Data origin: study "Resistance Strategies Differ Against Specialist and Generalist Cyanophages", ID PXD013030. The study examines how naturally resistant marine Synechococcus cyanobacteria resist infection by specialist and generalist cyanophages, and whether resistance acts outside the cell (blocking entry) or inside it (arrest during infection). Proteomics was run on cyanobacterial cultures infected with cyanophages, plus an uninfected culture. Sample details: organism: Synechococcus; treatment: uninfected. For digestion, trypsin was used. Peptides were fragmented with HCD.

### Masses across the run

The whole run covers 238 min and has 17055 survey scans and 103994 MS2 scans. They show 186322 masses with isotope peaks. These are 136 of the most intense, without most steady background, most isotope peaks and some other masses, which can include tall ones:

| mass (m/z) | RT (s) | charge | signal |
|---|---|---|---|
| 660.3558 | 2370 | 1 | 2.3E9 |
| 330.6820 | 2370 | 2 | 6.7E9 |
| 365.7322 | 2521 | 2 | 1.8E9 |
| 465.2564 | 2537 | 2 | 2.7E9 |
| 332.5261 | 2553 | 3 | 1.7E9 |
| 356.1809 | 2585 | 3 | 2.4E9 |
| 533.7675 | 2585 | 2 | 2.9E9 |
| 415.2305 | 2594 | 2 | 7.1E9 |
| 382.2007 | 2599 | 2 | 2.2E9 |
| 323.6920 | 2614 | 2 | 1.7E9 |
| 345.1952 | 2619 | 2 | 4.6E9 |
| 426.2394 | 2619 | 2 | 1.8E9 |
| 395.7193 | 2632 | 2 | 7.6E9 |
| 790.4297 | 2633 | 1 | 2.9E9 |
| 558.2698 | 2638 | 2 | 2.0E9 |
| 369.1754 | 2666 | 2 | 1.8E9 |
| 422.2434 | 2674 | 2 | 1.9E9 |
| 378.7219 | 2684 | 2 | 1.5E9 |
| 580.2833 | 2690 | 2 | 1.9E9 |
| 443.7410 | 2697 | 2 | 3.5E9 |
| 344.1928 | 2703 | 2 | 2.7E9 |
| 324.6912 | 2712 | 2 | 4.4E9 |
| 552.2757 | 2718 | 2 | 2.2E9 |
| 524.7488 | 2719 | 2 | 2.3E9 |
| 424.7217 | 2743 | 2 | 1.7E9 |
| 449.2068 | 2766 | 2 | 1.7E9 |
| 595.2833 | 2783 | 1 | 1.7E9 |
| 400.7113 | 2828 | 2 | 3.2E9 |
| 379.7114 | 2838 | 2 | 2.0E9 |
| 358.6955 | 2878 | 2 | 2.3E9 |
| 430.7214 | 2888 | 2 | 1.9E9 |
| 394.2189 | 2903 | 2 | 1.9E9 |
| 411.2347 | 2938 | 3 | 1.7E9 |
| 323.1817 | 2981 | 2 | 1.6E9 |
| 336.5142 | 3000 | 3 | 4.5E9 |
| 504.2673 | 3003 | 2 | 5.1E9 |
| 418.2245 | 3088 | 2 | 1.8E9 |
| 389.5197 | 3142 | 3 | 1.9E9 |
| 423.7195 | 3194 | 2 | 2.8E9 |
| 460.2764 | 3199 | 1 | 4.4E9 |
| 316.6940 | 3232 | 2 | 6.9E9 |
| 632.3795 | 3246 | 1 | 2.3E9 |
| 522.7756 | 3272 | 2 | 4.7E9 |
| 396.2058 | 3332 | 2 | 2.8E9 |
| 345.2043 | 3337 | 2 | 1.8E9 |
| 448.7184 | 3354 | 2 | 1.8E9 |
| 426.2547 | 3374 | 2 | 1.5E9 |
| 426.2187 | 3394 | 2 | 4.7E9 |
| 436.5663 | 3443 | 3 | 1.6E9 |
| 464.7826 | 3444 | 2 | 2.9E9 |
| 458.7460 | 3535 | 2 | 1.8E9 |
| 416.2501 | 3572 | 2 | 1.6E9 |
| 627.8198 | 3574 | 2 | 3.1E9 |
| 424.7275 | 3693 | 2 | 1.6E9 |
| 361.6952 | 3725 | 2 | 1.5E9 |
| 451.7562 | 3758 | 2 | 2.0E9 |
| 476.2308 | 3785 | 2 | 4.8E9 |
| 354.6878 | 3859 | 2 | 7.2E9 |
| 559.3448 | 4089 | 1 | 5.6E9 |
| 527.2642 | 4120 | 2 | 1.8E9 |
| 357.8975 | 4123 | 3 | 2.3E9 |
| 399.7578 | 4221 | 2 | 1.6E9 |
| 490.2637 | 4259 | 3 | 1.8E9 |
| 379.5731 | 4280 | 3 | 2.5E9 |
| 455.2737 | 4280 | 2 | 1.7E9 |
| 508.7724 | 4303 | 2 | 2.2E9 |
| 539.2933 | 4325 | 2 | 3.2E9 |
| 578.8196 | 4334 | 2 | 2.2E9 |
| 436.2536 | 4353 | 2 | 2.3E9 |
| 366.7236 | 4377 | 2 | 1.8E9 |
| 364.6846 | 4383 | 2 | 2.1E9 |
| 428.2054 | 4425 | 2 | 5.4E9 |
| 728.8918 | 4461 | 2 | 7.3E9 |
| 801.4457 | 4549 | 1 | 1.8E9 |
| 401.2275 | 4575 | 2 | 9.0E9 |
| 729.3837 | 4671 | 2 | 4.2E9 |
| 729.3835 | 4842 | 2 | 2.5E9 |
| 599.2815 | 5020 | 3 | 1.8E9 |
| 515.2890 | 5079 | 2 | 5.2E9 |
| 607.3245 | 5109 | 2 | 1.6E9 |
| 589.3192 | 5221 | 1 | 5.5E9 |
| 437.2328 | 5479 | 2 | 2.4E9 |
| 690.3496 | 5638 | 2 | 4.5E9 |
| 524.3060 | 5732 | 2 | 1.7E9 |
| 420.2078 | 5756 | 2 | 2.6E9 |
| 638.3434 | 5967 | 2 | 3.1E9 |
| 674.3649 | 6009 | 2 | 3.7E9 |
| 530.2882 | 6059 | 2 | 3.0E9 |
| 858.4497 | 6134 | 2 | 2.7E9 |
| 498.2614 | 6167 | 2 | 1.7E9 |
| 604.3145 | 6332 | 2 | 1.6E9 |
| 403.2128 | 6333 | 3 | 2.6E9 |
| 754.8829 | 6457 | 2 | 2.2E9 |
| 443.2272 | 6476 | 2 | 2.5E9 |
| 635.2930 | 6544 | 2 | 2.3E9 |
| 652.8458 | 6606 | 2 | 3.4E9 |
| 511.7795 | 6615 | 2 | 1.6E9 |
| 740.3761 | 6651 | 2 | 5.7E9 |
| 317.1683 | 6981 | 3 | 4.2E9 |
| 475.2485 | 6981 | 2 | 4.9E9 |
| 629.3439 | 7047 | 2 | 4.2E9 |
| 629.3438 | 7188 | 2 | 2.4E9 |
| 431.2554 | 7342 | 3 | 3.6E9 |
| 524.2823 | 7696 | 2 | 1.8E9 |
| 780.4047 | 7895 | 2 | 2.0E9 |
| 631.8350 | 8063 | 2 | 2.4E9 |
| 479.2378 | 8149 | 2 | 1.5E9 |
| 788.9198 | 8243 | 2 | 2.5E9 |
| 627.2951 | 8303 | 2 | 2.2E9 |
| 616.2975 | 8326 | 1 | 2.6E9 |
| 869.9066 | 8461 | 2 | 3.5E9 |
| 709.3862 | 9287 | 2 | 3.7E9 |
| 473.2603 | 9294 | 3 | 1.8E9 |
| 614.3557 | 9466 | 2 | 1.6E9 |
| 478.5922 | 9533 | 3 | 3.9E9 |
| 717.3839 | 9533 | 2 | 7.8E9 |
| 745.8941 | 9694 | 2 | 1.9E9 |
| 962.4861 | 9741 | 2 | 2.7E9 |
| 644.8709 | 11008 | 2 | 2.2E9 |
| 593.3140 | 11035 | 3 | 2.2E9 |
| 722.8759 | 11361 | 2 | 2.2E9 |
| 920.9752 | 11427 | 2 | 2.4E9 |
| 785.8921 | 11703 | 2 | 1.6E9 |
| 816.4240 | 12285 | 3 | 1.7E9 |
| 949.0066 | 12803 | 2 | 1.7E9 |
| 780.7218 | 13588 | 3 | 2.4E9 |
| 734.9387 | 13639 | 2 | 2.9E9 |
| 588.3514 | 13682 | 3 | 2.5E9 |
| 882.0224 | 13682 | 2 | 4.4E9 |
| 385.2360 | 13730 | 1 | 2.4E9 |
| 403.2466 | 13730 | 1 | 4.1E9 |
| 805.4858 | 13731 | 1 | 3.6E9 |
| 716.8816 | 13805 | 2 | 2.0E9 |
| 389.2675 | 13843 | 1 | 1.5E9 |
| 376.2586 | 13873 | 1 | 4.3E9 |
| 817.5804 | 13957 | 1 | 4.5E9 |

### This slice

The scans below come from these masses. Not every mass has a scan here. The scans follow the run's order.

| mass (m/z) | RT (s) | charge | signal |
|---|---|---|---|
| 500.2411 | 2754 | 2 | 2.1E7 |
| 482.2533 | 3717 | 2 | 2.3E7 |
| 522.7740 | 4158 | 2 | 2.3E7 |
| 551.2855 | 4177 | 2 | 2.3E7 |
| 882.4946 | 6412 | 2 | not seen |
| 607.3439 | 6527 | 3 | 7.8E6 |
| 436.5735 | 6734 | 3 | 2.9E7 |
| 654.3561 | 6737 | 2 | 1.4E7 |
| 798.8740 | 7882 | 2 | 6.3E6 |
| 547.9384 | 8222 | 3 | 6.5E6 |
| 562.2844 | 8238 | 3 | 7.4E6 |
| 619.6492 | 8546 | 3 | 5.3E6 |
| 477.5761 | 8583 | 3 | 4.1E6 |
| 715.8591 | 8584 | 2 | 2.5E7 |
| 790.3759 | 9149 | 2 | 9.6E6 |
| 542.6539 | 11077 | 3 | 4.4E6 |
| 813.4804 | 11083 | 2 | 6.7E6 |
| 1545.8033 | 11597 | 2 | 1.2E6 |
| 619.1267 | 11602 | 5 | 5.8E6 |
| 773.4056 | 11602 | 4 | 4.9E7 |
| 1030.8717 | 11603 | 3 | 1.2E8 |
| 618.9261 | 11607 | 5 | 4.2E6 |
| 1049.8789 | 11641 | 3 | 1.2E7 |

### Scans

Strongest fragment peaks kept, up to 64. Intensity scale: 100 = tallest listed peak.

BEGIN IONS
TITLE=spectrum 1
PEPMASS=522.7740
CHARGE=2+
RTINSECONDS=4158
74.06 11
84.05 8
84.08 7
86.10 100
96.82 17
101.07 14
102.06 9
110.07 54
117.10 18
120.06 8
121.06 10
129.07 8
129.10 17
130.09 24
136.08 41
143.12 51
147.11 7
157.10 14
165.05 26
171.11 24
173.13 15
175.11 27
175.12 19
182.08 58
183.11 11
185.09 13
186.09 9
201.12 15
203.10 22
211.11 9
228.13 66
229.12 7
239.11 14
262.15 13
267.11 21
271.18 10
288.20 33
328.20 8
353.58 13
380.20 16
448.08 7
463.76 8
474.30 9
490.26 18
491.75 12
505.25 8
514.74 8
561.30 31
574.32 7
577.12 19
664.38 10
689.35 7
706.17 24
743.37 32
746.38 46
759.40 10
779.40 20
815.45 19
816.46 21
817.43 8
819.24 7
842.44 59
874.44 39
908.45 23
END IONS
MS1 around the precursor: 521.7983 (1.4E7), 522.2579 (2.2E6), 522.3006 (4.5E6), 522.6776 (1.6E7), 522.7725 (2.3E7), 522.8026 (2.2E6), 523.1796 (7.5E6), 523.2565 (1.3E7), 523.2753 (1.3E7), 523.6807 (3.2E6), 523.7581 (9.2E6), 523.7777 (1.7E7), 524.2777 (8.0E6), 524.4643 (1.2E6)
Peak annotations:
mz,ion
84.05,immonium Q-NH3
86.10,immonium L/I
101.07,immonium Q
143.12,a2
171.11,b2
175.12,y1
186.09,GAG internal
228.13,b3
271.18,y2-NH3
288.20,y2
490.26,y4
561.30,y5
689.35,y6
746.38,y7
874.44,y9
Putative peptide: GLGAGQASDLR
Certainty: high

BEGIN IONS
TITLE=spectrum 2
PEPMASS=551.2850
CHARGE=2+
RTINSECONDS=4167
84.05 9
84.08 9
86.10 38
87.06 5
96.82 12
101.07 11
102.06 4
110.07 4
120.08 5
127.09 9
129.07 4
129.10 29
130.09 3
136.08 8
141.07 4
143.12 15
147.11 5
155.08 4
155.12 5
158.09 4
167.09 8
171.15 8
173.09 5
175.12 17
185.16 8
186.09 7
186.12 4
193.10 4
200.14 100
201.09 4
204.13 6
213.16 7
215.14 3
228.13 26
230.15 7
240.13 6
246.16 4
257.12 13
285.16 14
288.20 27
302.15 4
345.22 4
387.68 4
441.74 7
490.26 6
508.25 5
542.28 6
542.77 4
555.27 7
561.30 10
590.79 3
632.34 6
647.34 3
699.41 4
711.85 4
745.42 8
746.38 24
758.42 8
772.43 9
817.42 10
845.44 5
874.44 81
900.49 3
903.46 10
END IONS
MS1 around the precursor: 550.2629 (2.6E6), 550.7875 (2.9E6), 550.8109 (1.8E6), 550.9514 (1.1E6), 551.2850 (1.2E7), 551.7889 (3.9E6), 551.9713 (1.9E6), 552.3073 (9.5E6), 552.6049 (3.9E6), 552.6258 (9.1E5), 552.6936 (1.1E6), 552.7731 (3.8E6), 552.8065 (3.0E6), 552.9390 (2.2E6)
Compared with scan 1, this peptide measures about 57.02 Da heavier. The peaks in common include that scan's y1, y2, y4, y5, y7 and y9. Moved by the same mass: that scan's b2 to 228.13, b3 to 285.16.
Peak annotations:
mz,ion
84.05,immonium Q-NH3
86.10,immonium L/I
87.06,a1
101.07,immonium Q
129.07,GA internal
158.09,y1-NH3
175.12,y1
186.09,GQ internal
200.14,a2
228.13,b2
257.12,AGQ internal
285.16,b3
288.20,y2
490.26,y4
542.28,prec-H2O++
542.77,prec-NH3++
561.30,y5
746.38,y7
817.42,y8
874.44,y9
Putative peptide: [Carbamidomethyl]-GLGAGQASDLR
Certainty: medium

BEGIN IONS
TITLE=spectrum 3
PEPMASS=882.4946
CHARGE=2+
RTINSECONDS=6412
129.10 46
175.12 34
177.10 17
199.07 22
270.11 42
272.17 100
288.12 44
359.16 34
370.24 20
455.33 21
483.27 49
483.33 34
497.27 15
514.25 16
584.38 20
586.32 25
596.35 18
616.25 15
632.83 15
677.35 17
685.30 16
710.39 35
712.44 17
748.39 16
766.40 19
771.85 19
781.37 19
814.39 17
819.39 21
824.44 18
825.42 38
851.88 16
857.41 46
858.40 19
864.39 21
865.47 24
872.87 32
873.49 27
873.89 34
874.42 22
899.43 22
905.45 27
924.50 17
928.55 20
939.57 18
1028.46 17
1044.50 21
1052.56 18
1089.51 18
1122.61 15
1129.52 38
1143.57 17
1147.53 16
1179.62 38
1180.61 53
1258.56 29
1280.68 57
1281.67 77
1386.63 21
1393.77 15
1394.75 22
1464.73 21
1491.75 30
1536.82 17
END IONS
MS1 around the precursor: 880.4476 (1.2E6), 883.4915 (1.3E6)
Peak annotations:
mz,ion
175.12,y1
272.17,y2
370.24,b4
483.27,y4
483.33,b5
584.38,b6
596.35,y5
632.83,y12-NH3++
710.39,y6
712.44,b8
825.42,y7
873.49,prec-H2O++
924.50,y8
939.57,b10
1052.56,y9
1180.61,y11
1281.67,y12
1394.75,y13
1536.82,y15
Putative peptide: KVAALTGAQVN[Deamidated]NLPNPR
Certainty: fairly high
Next best: KVAALTGAQVNN[Deamidated]LPNPR (very low)

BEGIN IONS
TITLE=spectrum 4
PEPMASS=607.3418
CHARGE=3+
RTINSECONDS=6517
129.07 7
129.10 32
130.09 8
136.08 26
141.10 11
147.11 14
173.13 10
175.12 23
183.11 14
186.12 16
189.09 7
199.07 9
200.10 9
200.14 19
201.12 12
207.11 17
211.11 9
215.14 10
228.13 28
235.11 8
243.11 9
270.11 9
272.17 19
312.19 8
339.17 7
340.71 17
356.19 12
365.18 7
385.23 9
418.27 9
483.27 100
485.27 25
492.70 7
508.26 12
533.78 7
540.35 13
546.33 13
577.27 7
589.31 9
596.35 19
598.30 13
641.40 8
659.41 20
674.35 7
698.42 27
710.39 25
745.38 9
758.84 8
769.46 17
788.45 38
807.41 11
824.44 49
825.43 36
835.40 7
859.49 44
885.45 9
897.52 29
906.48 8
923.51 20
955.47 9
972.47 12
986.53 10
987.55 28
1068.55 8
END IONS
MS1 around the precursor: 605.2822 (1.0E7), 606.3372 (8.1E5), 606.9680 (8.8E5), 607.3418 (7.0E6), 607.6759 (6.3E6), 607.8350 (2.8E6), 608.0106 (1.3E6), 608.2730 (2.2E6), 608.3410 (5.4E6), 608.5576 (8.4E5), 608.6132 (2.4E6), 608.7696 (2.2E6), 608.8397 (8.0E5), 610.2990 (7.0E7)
Peak annotations:
mz,ion
175.12,y1
272.17,y2
312.19,b6-H2O++
340.71,b7-H2O++
356.19,GAQV internal
385.23,b8++
483.27,y4
540.35,b5
596.35,y5
641.40,b6
698.42,b7
710.39,y6
769.46,b8
807.41,y7-NH3
824.44,y7
897.52,b9
906.48,y8-NH3
923.51,y8
Putative peptide: K[Carbamidomethyl]VAALTGAQVNNLPNPR
Certainty: low
Next best: [Carbamidomethyl]-KVAALTGAQVNNLPNPR (low)

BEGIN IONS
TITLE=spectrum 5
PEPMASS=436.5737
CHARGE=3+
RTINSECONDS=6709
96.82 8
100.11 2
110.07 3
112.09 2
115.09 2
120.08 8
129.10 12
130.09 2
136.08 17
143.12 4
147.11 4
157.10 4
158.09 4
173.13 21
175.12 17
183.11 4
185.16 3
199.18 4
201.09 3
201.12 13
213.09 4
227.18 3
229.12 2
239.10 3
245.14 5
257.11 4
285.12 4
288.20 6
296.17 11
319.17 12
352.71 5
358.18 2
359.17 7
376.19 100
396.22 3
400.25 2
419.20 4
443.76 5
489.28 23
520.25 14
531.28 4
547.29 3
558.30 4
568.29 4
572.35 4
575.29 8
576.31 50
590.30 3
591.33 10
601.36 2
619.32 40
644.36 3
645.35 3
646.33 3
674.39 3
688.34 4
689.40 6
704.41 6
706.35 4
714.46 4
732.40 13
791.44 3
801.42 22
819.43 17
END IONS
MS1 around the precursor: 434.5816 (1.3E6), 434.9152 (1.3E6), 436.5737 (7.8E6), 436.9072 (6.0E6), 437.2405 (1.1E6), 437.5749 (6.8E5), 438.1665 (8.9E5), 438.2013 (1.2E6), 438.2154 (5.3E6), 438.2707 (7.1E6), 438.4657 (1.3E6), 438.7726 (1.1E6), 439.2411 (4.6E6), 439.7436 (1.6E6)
Peak annotations:
mz,ion
112.09,immonium R-NH3
120.08,immonium F
158.09,y1-NH3
173.13,TV-CO internal
175.12,y1
183.11,TV-H2O internal
201.12,TV internal
245.14,y5++
319.17,y3
358.18,y4-H2O
359.17,y4-NH3
376.19,y4
419.20,b3
489.28,y5
520.25,b4
558.30,y6-H2O
576.31,y6
591.33,a5
619.32,b5
689.40,y7
704.41,a6
732.40,b6
791.44,a7
801.42,b7-H2O
819.43,b7
Putative peptide: FRDTVLSLGGSR
Certainty: high

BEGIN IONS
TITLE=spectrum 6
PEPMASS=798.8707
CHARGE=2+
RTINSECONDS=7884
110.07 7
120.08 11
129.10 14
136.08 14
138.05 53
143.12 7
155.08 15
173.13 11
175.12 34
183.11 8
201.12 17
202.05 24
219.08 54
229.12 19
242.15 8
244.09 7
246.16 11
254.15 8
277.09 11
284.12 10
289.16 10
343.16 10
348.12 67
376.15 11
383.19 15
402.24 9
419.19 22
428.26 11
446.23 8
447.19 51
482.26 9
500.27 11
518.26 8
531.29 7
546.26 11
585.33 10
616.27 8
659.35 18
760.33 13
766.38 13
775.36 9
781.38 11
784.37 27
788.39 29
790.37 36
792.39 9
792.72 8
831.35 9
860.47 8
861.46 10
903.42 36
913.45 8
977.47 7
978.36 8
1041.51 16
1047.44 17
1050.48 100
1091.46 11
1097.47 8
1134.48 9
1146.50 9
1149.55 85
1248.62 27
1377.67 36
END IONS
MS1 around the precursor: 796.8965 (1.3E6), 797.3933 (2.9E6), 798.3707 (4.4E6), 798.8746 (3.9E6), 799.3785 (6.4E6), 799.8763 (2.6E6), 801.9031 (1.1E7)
Peak annotations:
mz,ion
120.08,immonium F
155.08,b2-CH4SO
175.12,y1
201.12,EV-CO internal
219.08,b2
229.12,EV internal
277.09,M[Oxidation]E internal
284.12,b3-CH4SO
289.16,y2
348.12,b3
376.15,M[Oxidation]EV internal
383.19,b4-CH4SO
402.24,y3
419.19,a4
447.19,b4
482.26,b5-CH4SO
518.26,a5
531.29,y4
546.26,b5
659.35,y5
766.38,prec-CH4SO++
788.39,y6
903.42,y7
1047.44,b9-H2O
1050.48,y8
1149.55,y9
1248.62,y10
1377.67,y11
Putative peptide: AM[Oxidation]EVVFDEQELNR selected as M+1
Certainty: high

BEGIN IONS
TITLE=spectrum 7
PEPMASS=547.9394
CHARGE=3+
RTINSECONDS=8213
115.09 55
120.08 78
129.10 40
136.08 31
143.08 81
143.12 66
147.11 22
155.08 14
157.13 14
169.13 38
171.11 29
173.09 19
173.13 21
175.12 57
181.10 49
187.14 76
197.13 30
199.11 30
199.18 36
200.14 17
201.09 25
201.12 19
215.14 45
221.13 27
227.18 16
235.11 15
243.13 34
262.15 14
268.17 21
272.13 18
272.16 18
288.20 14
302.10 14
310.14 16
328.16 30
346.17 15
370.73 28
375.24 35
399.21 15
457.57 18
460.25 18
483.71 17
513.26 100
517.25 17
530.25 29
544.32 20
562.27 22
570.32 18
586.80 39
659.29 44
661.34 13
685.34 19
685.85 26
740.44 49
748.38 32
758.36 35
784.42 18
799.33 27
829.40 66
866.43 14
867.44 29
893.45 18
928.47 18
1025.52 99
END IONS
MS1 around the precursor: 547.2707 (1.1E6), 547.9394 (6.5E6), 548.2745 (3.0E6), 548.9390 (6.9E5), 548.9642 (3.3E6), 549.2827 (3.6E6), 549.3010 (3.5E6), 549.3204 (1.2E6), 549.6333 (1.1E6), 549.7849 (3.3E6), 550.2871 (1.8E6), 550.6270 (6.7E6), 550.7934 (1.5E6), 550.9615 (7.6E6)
Peak annotations:
mz,ion
115.09,a2
120.08,immonium F
143.08,b2
175.12,y1
262.15,y2
268.17,PVA internal
272.13,b3
328.16,PTF-H2O internal
346.17,PTF internal
399.21,y3
457.57,y12+++
513.26,y9++
530.25,y4
586.80,y10++
659.29,y5
685.85,y12++
758.36,y6
829.40,y7
866.43,b9-H2O
928.47,y8
1025.52,y9
Putative peptide: AAEPTFPVAVEMHSR
Certainty: high

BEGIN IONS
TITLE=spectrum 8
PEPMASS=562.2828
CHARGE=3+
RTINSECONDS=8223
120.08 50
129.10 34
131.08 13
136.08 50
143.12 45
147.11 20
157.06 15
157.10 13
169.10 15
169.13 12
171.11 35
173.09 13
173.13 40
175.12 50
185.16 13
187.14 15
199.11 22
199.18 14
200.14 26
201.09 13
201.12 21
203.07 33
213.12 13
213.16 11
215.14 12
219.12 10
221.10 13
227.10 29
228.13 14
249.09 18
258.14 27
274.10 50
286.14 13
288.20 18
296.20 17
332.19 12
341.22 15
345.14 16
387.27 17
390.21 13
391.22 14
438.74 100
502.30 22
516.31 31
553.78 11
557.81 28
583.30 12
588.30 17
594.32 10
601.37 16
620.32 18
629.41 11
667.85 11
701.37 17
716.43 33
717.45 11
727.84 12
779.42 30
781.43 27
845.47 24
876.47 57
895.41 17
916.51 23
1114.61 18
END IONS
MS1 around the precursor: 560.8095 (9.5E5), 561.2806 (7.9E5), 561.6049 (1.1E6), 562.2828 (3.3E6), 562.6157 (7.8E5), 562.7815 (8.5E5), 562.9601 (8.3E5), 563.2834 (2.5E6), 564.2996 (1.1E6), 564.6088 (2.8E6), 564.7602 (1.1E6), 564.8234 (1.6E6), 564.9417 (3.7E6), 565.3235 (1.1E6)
Peak annotations:
mz,ion
175.12,y1
203.07,b2
274.10,b3
288.20,y2
345.14,b4
387.27,y3
516.31,y4
557.81,y10++
716.43,y6
845.47,y7
916.51,y8
1114.61,y10
Putative peptide: SDAAPEPTAESLEVIR
Certainty: high

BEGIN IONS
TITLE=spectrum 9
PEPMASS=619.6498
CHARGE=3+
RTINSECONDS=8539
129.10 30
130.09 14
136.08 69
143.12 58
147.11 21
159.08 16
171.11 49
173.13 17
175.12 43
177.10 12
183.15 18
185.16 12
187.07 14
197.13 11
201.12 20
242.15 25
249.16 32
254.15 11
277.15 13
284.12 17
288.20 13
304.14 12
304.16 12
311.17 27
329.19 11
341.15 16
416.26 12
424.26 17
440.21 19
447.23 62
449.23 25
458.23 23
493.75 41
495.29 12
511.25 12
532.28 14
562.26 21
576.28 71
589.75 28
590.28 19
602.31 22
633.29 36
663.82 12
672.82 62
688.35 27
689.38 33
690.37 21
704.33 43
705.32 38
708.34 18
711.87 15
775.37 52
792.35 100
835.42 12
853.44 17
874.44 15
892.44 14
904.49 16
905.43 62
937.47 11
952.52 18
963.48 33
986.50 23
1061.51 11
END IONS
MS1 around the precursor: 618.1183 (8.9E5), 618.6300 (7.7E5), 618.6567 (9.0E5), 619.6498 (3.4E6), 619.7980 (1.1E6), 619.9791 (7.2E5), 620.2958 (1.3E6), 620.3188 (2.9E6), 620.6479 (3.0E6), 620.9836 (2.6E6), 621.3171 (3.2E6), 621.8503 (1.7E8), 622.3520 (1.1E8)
Peak annotations:
mz,ion
143.12,a2
159.08,AS internal
171.11,b2
173.13,SI-CO internal
175.12,y1
187.07,GE internal
201.12,SI internal
242.15,b3
284.12,PGE internal
311.17,b4-H2O
341.15,PGEG internal
424.26,b5-H2O
440.21,PGEGV internal
447.23,y4
493.75,y9-H2O++
495.29,b6-H2O
576.28,y5
663.82,y13-H2O++
672.82,y13++
705.32,y6
708.34,y14++
792.35,y7
853.44,b10
905.43,y8
952.52,b11
986.50,y9-H2O
1061.51,y10
Putative peptide: GLASIAPGEGVLSEEGSQR
Certainty: high

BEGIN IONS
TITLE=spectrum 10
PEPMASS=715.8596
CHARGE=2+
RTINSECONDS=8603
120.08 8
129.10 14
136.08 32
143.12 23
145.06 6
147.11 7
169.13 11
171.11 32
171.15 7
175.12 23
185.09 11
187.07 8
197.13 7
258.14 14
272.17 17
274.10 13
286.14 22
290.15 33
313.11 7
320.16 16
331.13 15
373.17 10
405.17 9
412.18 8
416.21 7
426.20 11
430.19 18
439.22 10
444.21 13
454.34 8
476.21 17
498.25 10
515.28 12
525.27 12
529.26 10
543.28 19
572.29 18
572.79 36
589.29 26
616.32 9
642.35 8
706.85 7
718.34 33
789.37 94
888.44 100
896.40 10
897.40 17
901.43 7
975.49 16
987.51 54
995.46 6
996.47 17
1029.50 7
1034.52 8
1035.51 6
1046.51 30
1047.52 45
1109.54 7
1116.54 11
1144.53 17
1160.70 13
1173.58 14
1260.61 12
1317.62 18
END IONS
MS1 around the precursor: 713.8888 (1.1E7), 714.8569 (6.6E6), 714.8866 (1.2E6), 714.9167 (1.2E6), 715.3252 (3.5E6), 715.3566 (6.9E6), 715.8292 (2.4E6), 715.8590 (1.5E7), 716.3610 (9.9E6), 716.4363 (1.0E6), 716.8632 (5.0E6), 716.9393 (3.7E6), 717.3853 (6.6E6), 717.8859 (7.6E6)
Peak annotations:
mz,ion
143.12,a2
145.06,GS internal
171.11,b2
175.12,y1
187.07,GE internal
258.14,b3
274.10,SGE internal
286.14,GEV internal
290.15,y2
331.13,GSGE internal
373.17,SGEV internal
405.17,y3
416.21,a5
426.20,b5-H2O
444.21,b5
476.21,y4
515.28,a6
525.27,b6-H2O
543.28,b6
589.29,y5
642.35,b7
706.85,prec-H2O++
718.34,y6
789.37,y7
888.44,y8
987.51,y9
1116.54,y10
1173.58,y11
1260.61,y12
1317.62,y13
Putative peptide: IGSGEVVAELADDR
Certainty: high

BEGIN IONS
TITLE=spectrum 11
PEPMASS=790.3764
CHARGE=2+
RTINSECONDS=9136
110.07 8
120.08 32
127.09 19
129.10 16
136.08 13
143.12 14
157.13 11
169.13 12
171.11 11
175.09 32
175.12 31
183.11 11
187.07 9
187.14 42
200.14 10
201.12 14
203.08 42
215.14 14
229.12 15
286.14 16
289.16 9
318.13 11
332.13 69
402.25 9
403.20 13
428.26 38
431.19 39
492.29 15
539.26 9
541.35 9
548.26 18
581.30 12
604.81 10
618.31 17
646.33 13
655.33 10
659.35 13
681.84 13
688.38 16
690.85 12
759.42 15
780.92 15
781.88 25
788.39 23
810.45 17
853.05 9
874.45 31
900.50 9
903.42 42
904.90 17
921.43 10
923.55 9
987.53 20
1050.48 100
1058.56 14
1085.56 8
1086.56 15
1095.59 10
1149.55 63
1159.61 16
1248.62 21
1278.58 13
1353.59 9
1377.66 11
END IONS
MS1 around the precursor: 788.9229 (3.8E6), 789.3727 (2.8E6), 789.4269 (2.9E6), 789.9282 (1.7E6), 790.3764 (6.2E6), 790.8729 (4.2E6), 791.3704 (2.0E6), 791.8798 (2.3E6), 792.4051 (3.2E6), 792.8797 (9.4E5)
Peak annotations:
mz,ion
120.08,immonium F
175.09,a2
175.12,y1
201.12,EV-CO internal
203.08,b2
229.12,EV internal
289.16,y2
332.13,b3
402.25,y3
403.20,a4
431.19,b4
659.35,y5
788.39,y6
903.42,y7
1050.48,y8
1149.55,y9
1248.62,y10
1377.66,y11
Putative peptide: AMEVVFDEQELNR
Certainty: high

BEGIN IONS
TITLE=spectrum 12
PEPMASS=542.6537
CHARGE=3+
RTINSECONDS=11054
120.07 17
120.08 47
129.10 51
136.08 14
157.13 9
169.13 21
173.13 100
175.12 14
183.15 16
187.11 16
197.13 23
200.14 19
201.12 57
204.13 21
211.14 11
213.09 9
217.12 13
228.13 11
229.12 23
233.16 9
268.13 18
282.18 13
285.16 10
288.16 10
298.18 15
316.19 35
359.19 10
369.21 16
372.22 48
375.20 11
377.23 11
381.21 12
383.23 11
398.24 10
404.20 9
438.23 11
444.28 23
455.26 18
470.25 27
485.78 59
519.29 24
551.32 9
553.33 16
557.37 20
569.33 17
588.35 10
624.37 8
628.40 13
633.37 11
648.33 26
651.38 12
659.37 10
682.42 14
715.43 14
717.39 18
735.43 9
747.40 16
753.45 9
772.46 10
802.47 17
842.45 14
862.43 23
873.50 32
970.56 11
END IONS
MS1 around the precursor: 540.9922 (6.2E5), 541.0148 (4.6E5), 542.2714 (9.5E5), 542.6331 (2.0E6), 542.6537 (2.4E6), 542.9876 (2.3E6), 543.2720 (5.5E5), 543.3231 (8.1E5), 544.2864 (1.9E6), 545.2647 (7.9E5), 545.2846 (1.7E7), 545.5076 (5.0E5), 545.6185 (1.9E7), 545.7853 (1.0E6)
Peak annotations:
mz,ion
120.07,y1
173.13,a2
201.12,b2
282.18,PLA internal
288.16,b3
298.18,y3-H2O
316.19,y3
359.19,SSAI internal
369.21,SPLA internal
444.28,y4
551.32,b6-H2O
557.37,y5
569.33,b6
628.40,y6
682.42,b7
715.43,y7
753.45,b8
802.47,y8
873.50,y9
Putative peptide: TVSPLALAASSAIKPVT
Certainty: high

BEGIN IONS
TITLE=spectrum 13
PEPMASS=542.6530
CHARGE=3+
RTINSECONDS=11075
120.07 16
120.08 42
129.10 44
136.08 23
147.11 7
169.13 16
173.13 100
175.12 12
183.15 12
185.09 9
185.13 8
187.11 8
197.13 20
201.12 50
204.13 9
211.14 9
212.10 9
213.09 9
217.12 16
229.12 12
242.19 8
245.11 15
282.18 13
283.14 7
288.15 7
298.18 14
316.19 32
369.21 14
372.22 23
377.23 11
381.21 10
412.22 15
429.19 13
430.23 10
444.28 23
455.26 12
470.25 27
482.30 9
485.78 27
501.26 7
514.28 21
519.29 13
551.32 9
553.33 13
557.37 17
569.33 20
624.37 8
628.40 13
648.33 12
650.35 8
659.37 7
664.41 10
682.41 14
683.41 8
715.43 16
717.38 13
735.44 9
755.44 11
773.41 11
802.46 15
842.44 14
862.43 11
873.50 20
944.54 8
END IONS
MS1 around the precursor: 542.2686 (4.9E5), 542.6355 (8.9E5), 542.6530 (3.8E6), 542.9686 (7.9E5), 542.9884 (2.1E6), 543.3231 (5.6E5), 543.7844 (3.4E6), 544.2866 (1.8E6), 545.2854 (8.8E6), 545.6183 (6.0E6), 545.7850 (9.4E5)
The same precursor as scan 12 and at about the same time. Shared peaks include scan 12's y1, y3, y4, y5, y6, y7, y8 and y9.
Peak annotations:
mz,ion
120.07,y1
173.13,a2
201.12,b2
282.18,PLA internal
288.15,b3
298.18,y3-H2O
316.19,y3
369.21,SPLA internal
444.28,y4
557.37,y5
569.33,b6
628.40,y6
664.41,b7-H2O
682.41,b7
715.43,y7
735.44,b8-H2O
802.46,y8
873.50,y9
944.54,y10
Putative peptide: TVSPLALAASSAIKPVT
Certainty: high

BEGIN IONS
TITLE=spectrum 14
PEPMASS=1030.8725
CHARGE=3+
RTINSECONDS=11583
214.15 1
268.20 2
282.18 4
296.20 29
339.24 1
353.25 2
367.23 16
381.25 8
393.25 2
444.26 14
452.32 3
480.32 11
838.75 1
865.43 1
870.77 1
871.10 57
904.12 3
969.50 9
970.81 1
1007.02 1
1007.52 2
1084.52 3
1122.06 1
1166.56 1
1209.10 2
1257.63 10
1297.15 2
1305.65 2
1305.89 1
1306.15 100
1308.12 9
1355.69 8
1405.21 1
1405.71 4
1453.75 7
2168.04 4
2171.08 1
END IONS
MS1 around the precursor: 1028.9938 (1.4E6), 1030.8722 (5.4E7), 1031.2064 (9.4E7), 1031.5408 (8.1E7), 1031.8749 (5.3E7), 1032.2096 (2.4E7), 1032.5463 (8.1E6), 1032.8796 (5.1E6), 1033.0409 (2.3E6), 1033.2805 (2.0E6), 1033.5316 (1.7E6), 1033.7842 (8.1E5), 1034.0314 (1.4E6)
Peak annotations:
mz,ion
282.18,b3
296.20,PVV internal
353.25,a4
381.25,b4
393.25,PVVP internal
444.26,y4
452.32,a5
480.32,b5
969.50,y27+++
1007.02,y18++
1007.52,y18++ M+1
1122.06,y20++
1209.10,y22++
1257.63,y23++
1297.15,y24-H2O++
1306.15,y24++
1355.69,y25++
1405.21,y26++
1405.71,y26++ M+1
1453.75,y27++
Putative peptide: AIPVVPPSSTEALGWSFRPSPNLQDAPTR
Certainty: fairly high

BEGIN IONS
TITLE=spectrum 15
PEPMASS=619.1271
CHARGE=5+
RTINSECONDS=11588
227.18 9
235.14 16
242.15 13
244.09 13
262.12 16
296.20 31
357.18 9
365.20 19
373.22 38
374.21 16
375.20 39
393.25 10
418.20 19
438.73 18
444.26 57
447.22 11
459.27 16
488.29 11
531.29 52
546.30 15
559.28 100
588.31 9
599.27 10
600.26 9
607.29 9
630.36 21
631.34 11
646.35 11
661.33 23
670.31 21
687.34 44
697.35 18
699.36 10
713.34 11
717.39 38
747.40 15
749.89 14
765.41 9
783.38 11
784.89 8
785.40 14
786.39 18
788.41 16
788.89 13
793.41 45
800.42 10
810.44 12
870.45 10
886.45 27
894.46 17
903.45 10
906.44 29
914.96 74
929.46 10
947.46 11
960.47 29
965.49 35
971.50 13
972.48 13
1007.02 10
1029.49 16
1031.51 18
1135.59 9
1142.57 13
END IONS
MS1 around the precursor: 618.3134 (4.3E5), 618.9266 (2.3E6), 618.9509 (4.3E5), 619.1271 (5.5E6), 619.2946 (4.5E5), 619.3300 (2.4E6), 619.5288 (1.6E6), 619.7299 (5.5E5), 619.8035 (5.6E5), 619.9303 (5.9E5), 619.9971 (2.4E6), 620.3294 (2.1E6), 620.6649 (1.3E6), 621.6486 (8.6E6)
Peak annotations:
mz,ion
242.15,ALG internal
296.20,PVV internal
357.18,LQD internal
373.22,y3
393.25,PVVP internal
444.26,y4
559.28,y5
599.27,PPSSTE internal
670.31,y6-NH3
687.34,y6
749.89,y13++
784.89,y14-NH3++
785.40,y14-NH3++ M+1
793.41,y14++
800.42,y7
886.45,y15++
906.44,y16-NH3++
914.96,y16++
971.50,y17++
1007.02,y18++
Putative peptide: AIPVVPPSSTEALGWSFRPSPNLQDAPTR selected as M+1
Certainty: fairly high

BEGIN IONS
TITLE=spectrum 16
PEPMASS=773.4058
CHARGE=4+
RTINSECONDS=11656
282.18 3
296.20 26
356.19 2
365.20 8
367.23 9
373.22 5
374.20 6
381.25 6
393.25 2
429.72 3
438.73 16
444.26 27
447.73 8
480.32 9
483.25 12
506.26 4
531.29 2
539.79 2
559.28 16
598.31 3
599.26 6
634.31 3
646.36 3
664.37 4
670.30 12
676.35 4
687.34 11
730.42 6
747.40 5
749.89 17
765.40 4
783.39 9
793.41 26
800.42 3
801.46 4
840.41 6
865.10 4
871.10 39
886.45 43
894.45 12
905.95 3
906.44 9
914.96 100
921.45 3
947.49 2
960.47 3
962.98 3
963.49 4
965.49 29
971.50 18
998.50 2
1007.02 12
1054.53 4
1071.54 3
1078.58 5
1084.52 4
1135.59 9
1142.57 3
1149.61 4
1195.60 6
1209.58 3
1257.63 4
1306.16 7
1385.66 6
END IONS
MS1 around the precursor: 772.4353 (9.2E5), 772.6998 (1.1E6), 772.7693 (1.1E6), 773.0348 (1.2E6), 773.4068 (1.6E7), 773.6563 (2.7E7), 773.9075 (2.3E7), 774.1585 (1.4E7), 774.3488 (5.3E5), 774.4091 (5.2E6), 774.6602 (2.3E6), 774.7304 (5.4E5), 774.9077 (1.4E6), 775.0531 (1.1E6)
The same neutral mass as scan 14, at another charge. Shared peaks include that scan's b3, b4, b5, y4, y18++, y23++ and y24++.
Peak annotations:
mz,ion
282.18,b3
296.20,PVV internal
356.19,y3-NH3
373.22,y3
381.25,b4
393.25,PVVP internal
444.26,y4
480.32,b5
506.26,y9++
559.28,y5
598.31,y11++
599.26,PPSSTE internal
676.35,y12++
687.34,y6
749.89,y13++
793.41,y14++
800.42,y7
871.10,y24+++
886.45,y15++
905.95,y16-H2O++
906.44,y16-NH3++
914.96,y16++
962.98,y17-NH3++
963.49,y17-NH3++ M+1
971.50,y17++
998.50,y18-NH3++
1007.02,y18++
1071.54,y19++
1078.58,b11
1149.61,b12
1195.60,y11
1257.63,y23++
1306.16,y24++
Putative peptide: AIPVVPPSSTEALGWSFRPSPNLQDAPTR
Certainty: high

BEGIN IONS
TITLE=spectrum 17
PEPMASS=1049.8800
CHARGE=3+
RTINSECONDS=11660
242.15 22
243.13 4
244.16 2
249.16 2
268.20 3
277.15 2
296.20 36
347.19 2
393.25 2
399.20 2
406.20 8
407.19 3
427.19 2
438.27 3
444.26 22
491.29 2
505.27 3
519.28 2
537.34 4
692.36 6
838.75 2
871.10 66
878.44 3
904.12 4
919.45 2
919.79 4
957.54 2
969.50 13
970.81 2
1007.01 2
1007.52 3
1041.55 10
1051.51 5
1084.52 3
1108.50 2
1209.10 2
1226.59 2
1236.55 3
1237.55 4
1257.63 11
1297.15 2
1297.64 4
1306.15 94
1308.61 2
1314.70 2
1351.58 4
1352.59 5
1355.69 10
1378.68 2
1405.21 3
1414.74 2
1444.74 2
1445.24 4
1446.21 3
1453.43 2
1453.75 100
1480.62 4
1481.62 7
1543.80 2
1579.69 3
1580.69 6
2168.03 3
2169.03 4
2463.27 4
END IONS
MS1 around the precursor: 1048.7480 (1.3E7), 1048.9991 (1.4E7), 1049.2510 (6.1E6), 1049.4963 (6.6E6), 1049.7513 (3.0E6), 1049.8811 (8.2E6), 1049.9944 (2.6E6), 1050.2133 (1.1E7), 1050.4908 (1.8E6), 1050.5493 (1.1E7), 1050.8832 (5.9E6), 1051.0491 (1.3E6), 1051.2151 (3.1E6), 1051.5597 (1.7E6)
Peak annotations: -
Putative peptide: no reliable match

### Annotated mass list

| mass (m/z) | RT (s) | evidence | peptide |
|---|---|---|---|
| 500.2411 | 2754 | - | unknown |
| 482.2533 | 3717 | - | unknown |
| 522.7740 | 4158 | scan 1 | GLGAGQASDLR |
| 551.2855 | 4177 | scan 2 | [Carbamidomethyl]-GLGAGQASDLR (uncertain) |
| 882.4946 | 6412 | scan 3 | KVAALTGAQVN[Deamidated]NLPNPR (site uncertain) |
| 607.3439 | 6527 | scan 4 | K[Carbamidomethyl]VAALTGAQVNNLPNPR (only a guess) |
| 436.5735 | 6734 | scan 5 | FRDTVLSLGGSR |
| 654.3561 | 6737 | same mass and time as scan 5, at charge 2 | FRDTVLSLGGSR |
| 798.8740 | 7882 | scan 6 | AM[Oxidation]EVVFDEQELNR selected as M+1 |
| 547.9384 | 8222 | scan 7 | AAEPTFPVAVEMHSR |
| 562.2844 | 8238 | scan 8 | SDAAPEPTAESLEVIR |
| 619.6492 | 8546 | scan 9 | GLASIAPGEGVLSEEGSQR |
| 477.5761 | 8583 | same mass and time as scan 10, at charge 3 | IGSGEVVAELADDR |
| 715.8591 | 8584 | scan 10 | IGSGEVVAELADDR |
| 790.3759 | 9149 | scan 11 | AMEVVFDEQELNR |
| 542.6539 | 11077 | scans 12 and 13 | TVSPLALAASSAIKPVT |
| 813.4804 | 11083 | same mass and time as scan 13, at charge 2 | TVSPLALAASSAIKPVT |
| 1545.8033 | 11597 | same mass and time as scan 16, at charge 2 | AIPVVPPSSTEALGWSFRPSPNLQDAPTR |
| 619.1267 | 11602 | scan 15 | AIPVVPPSSTEALGWSFRPSPNLQDAPTR selected as M+1 |
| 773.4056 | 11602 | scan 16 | AIPVVPPSSTEALGWSFRPSPNLQDAPTR |
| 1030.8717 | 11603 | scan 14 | AIPVVPPSSTEALGWSFRPSPNLQDAPTR |
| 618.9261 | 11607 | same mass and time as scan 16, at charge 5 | AIPVVPPSSTEALGWSFRPSPNLQDAPTR |
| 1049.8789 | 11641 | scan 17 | unknown |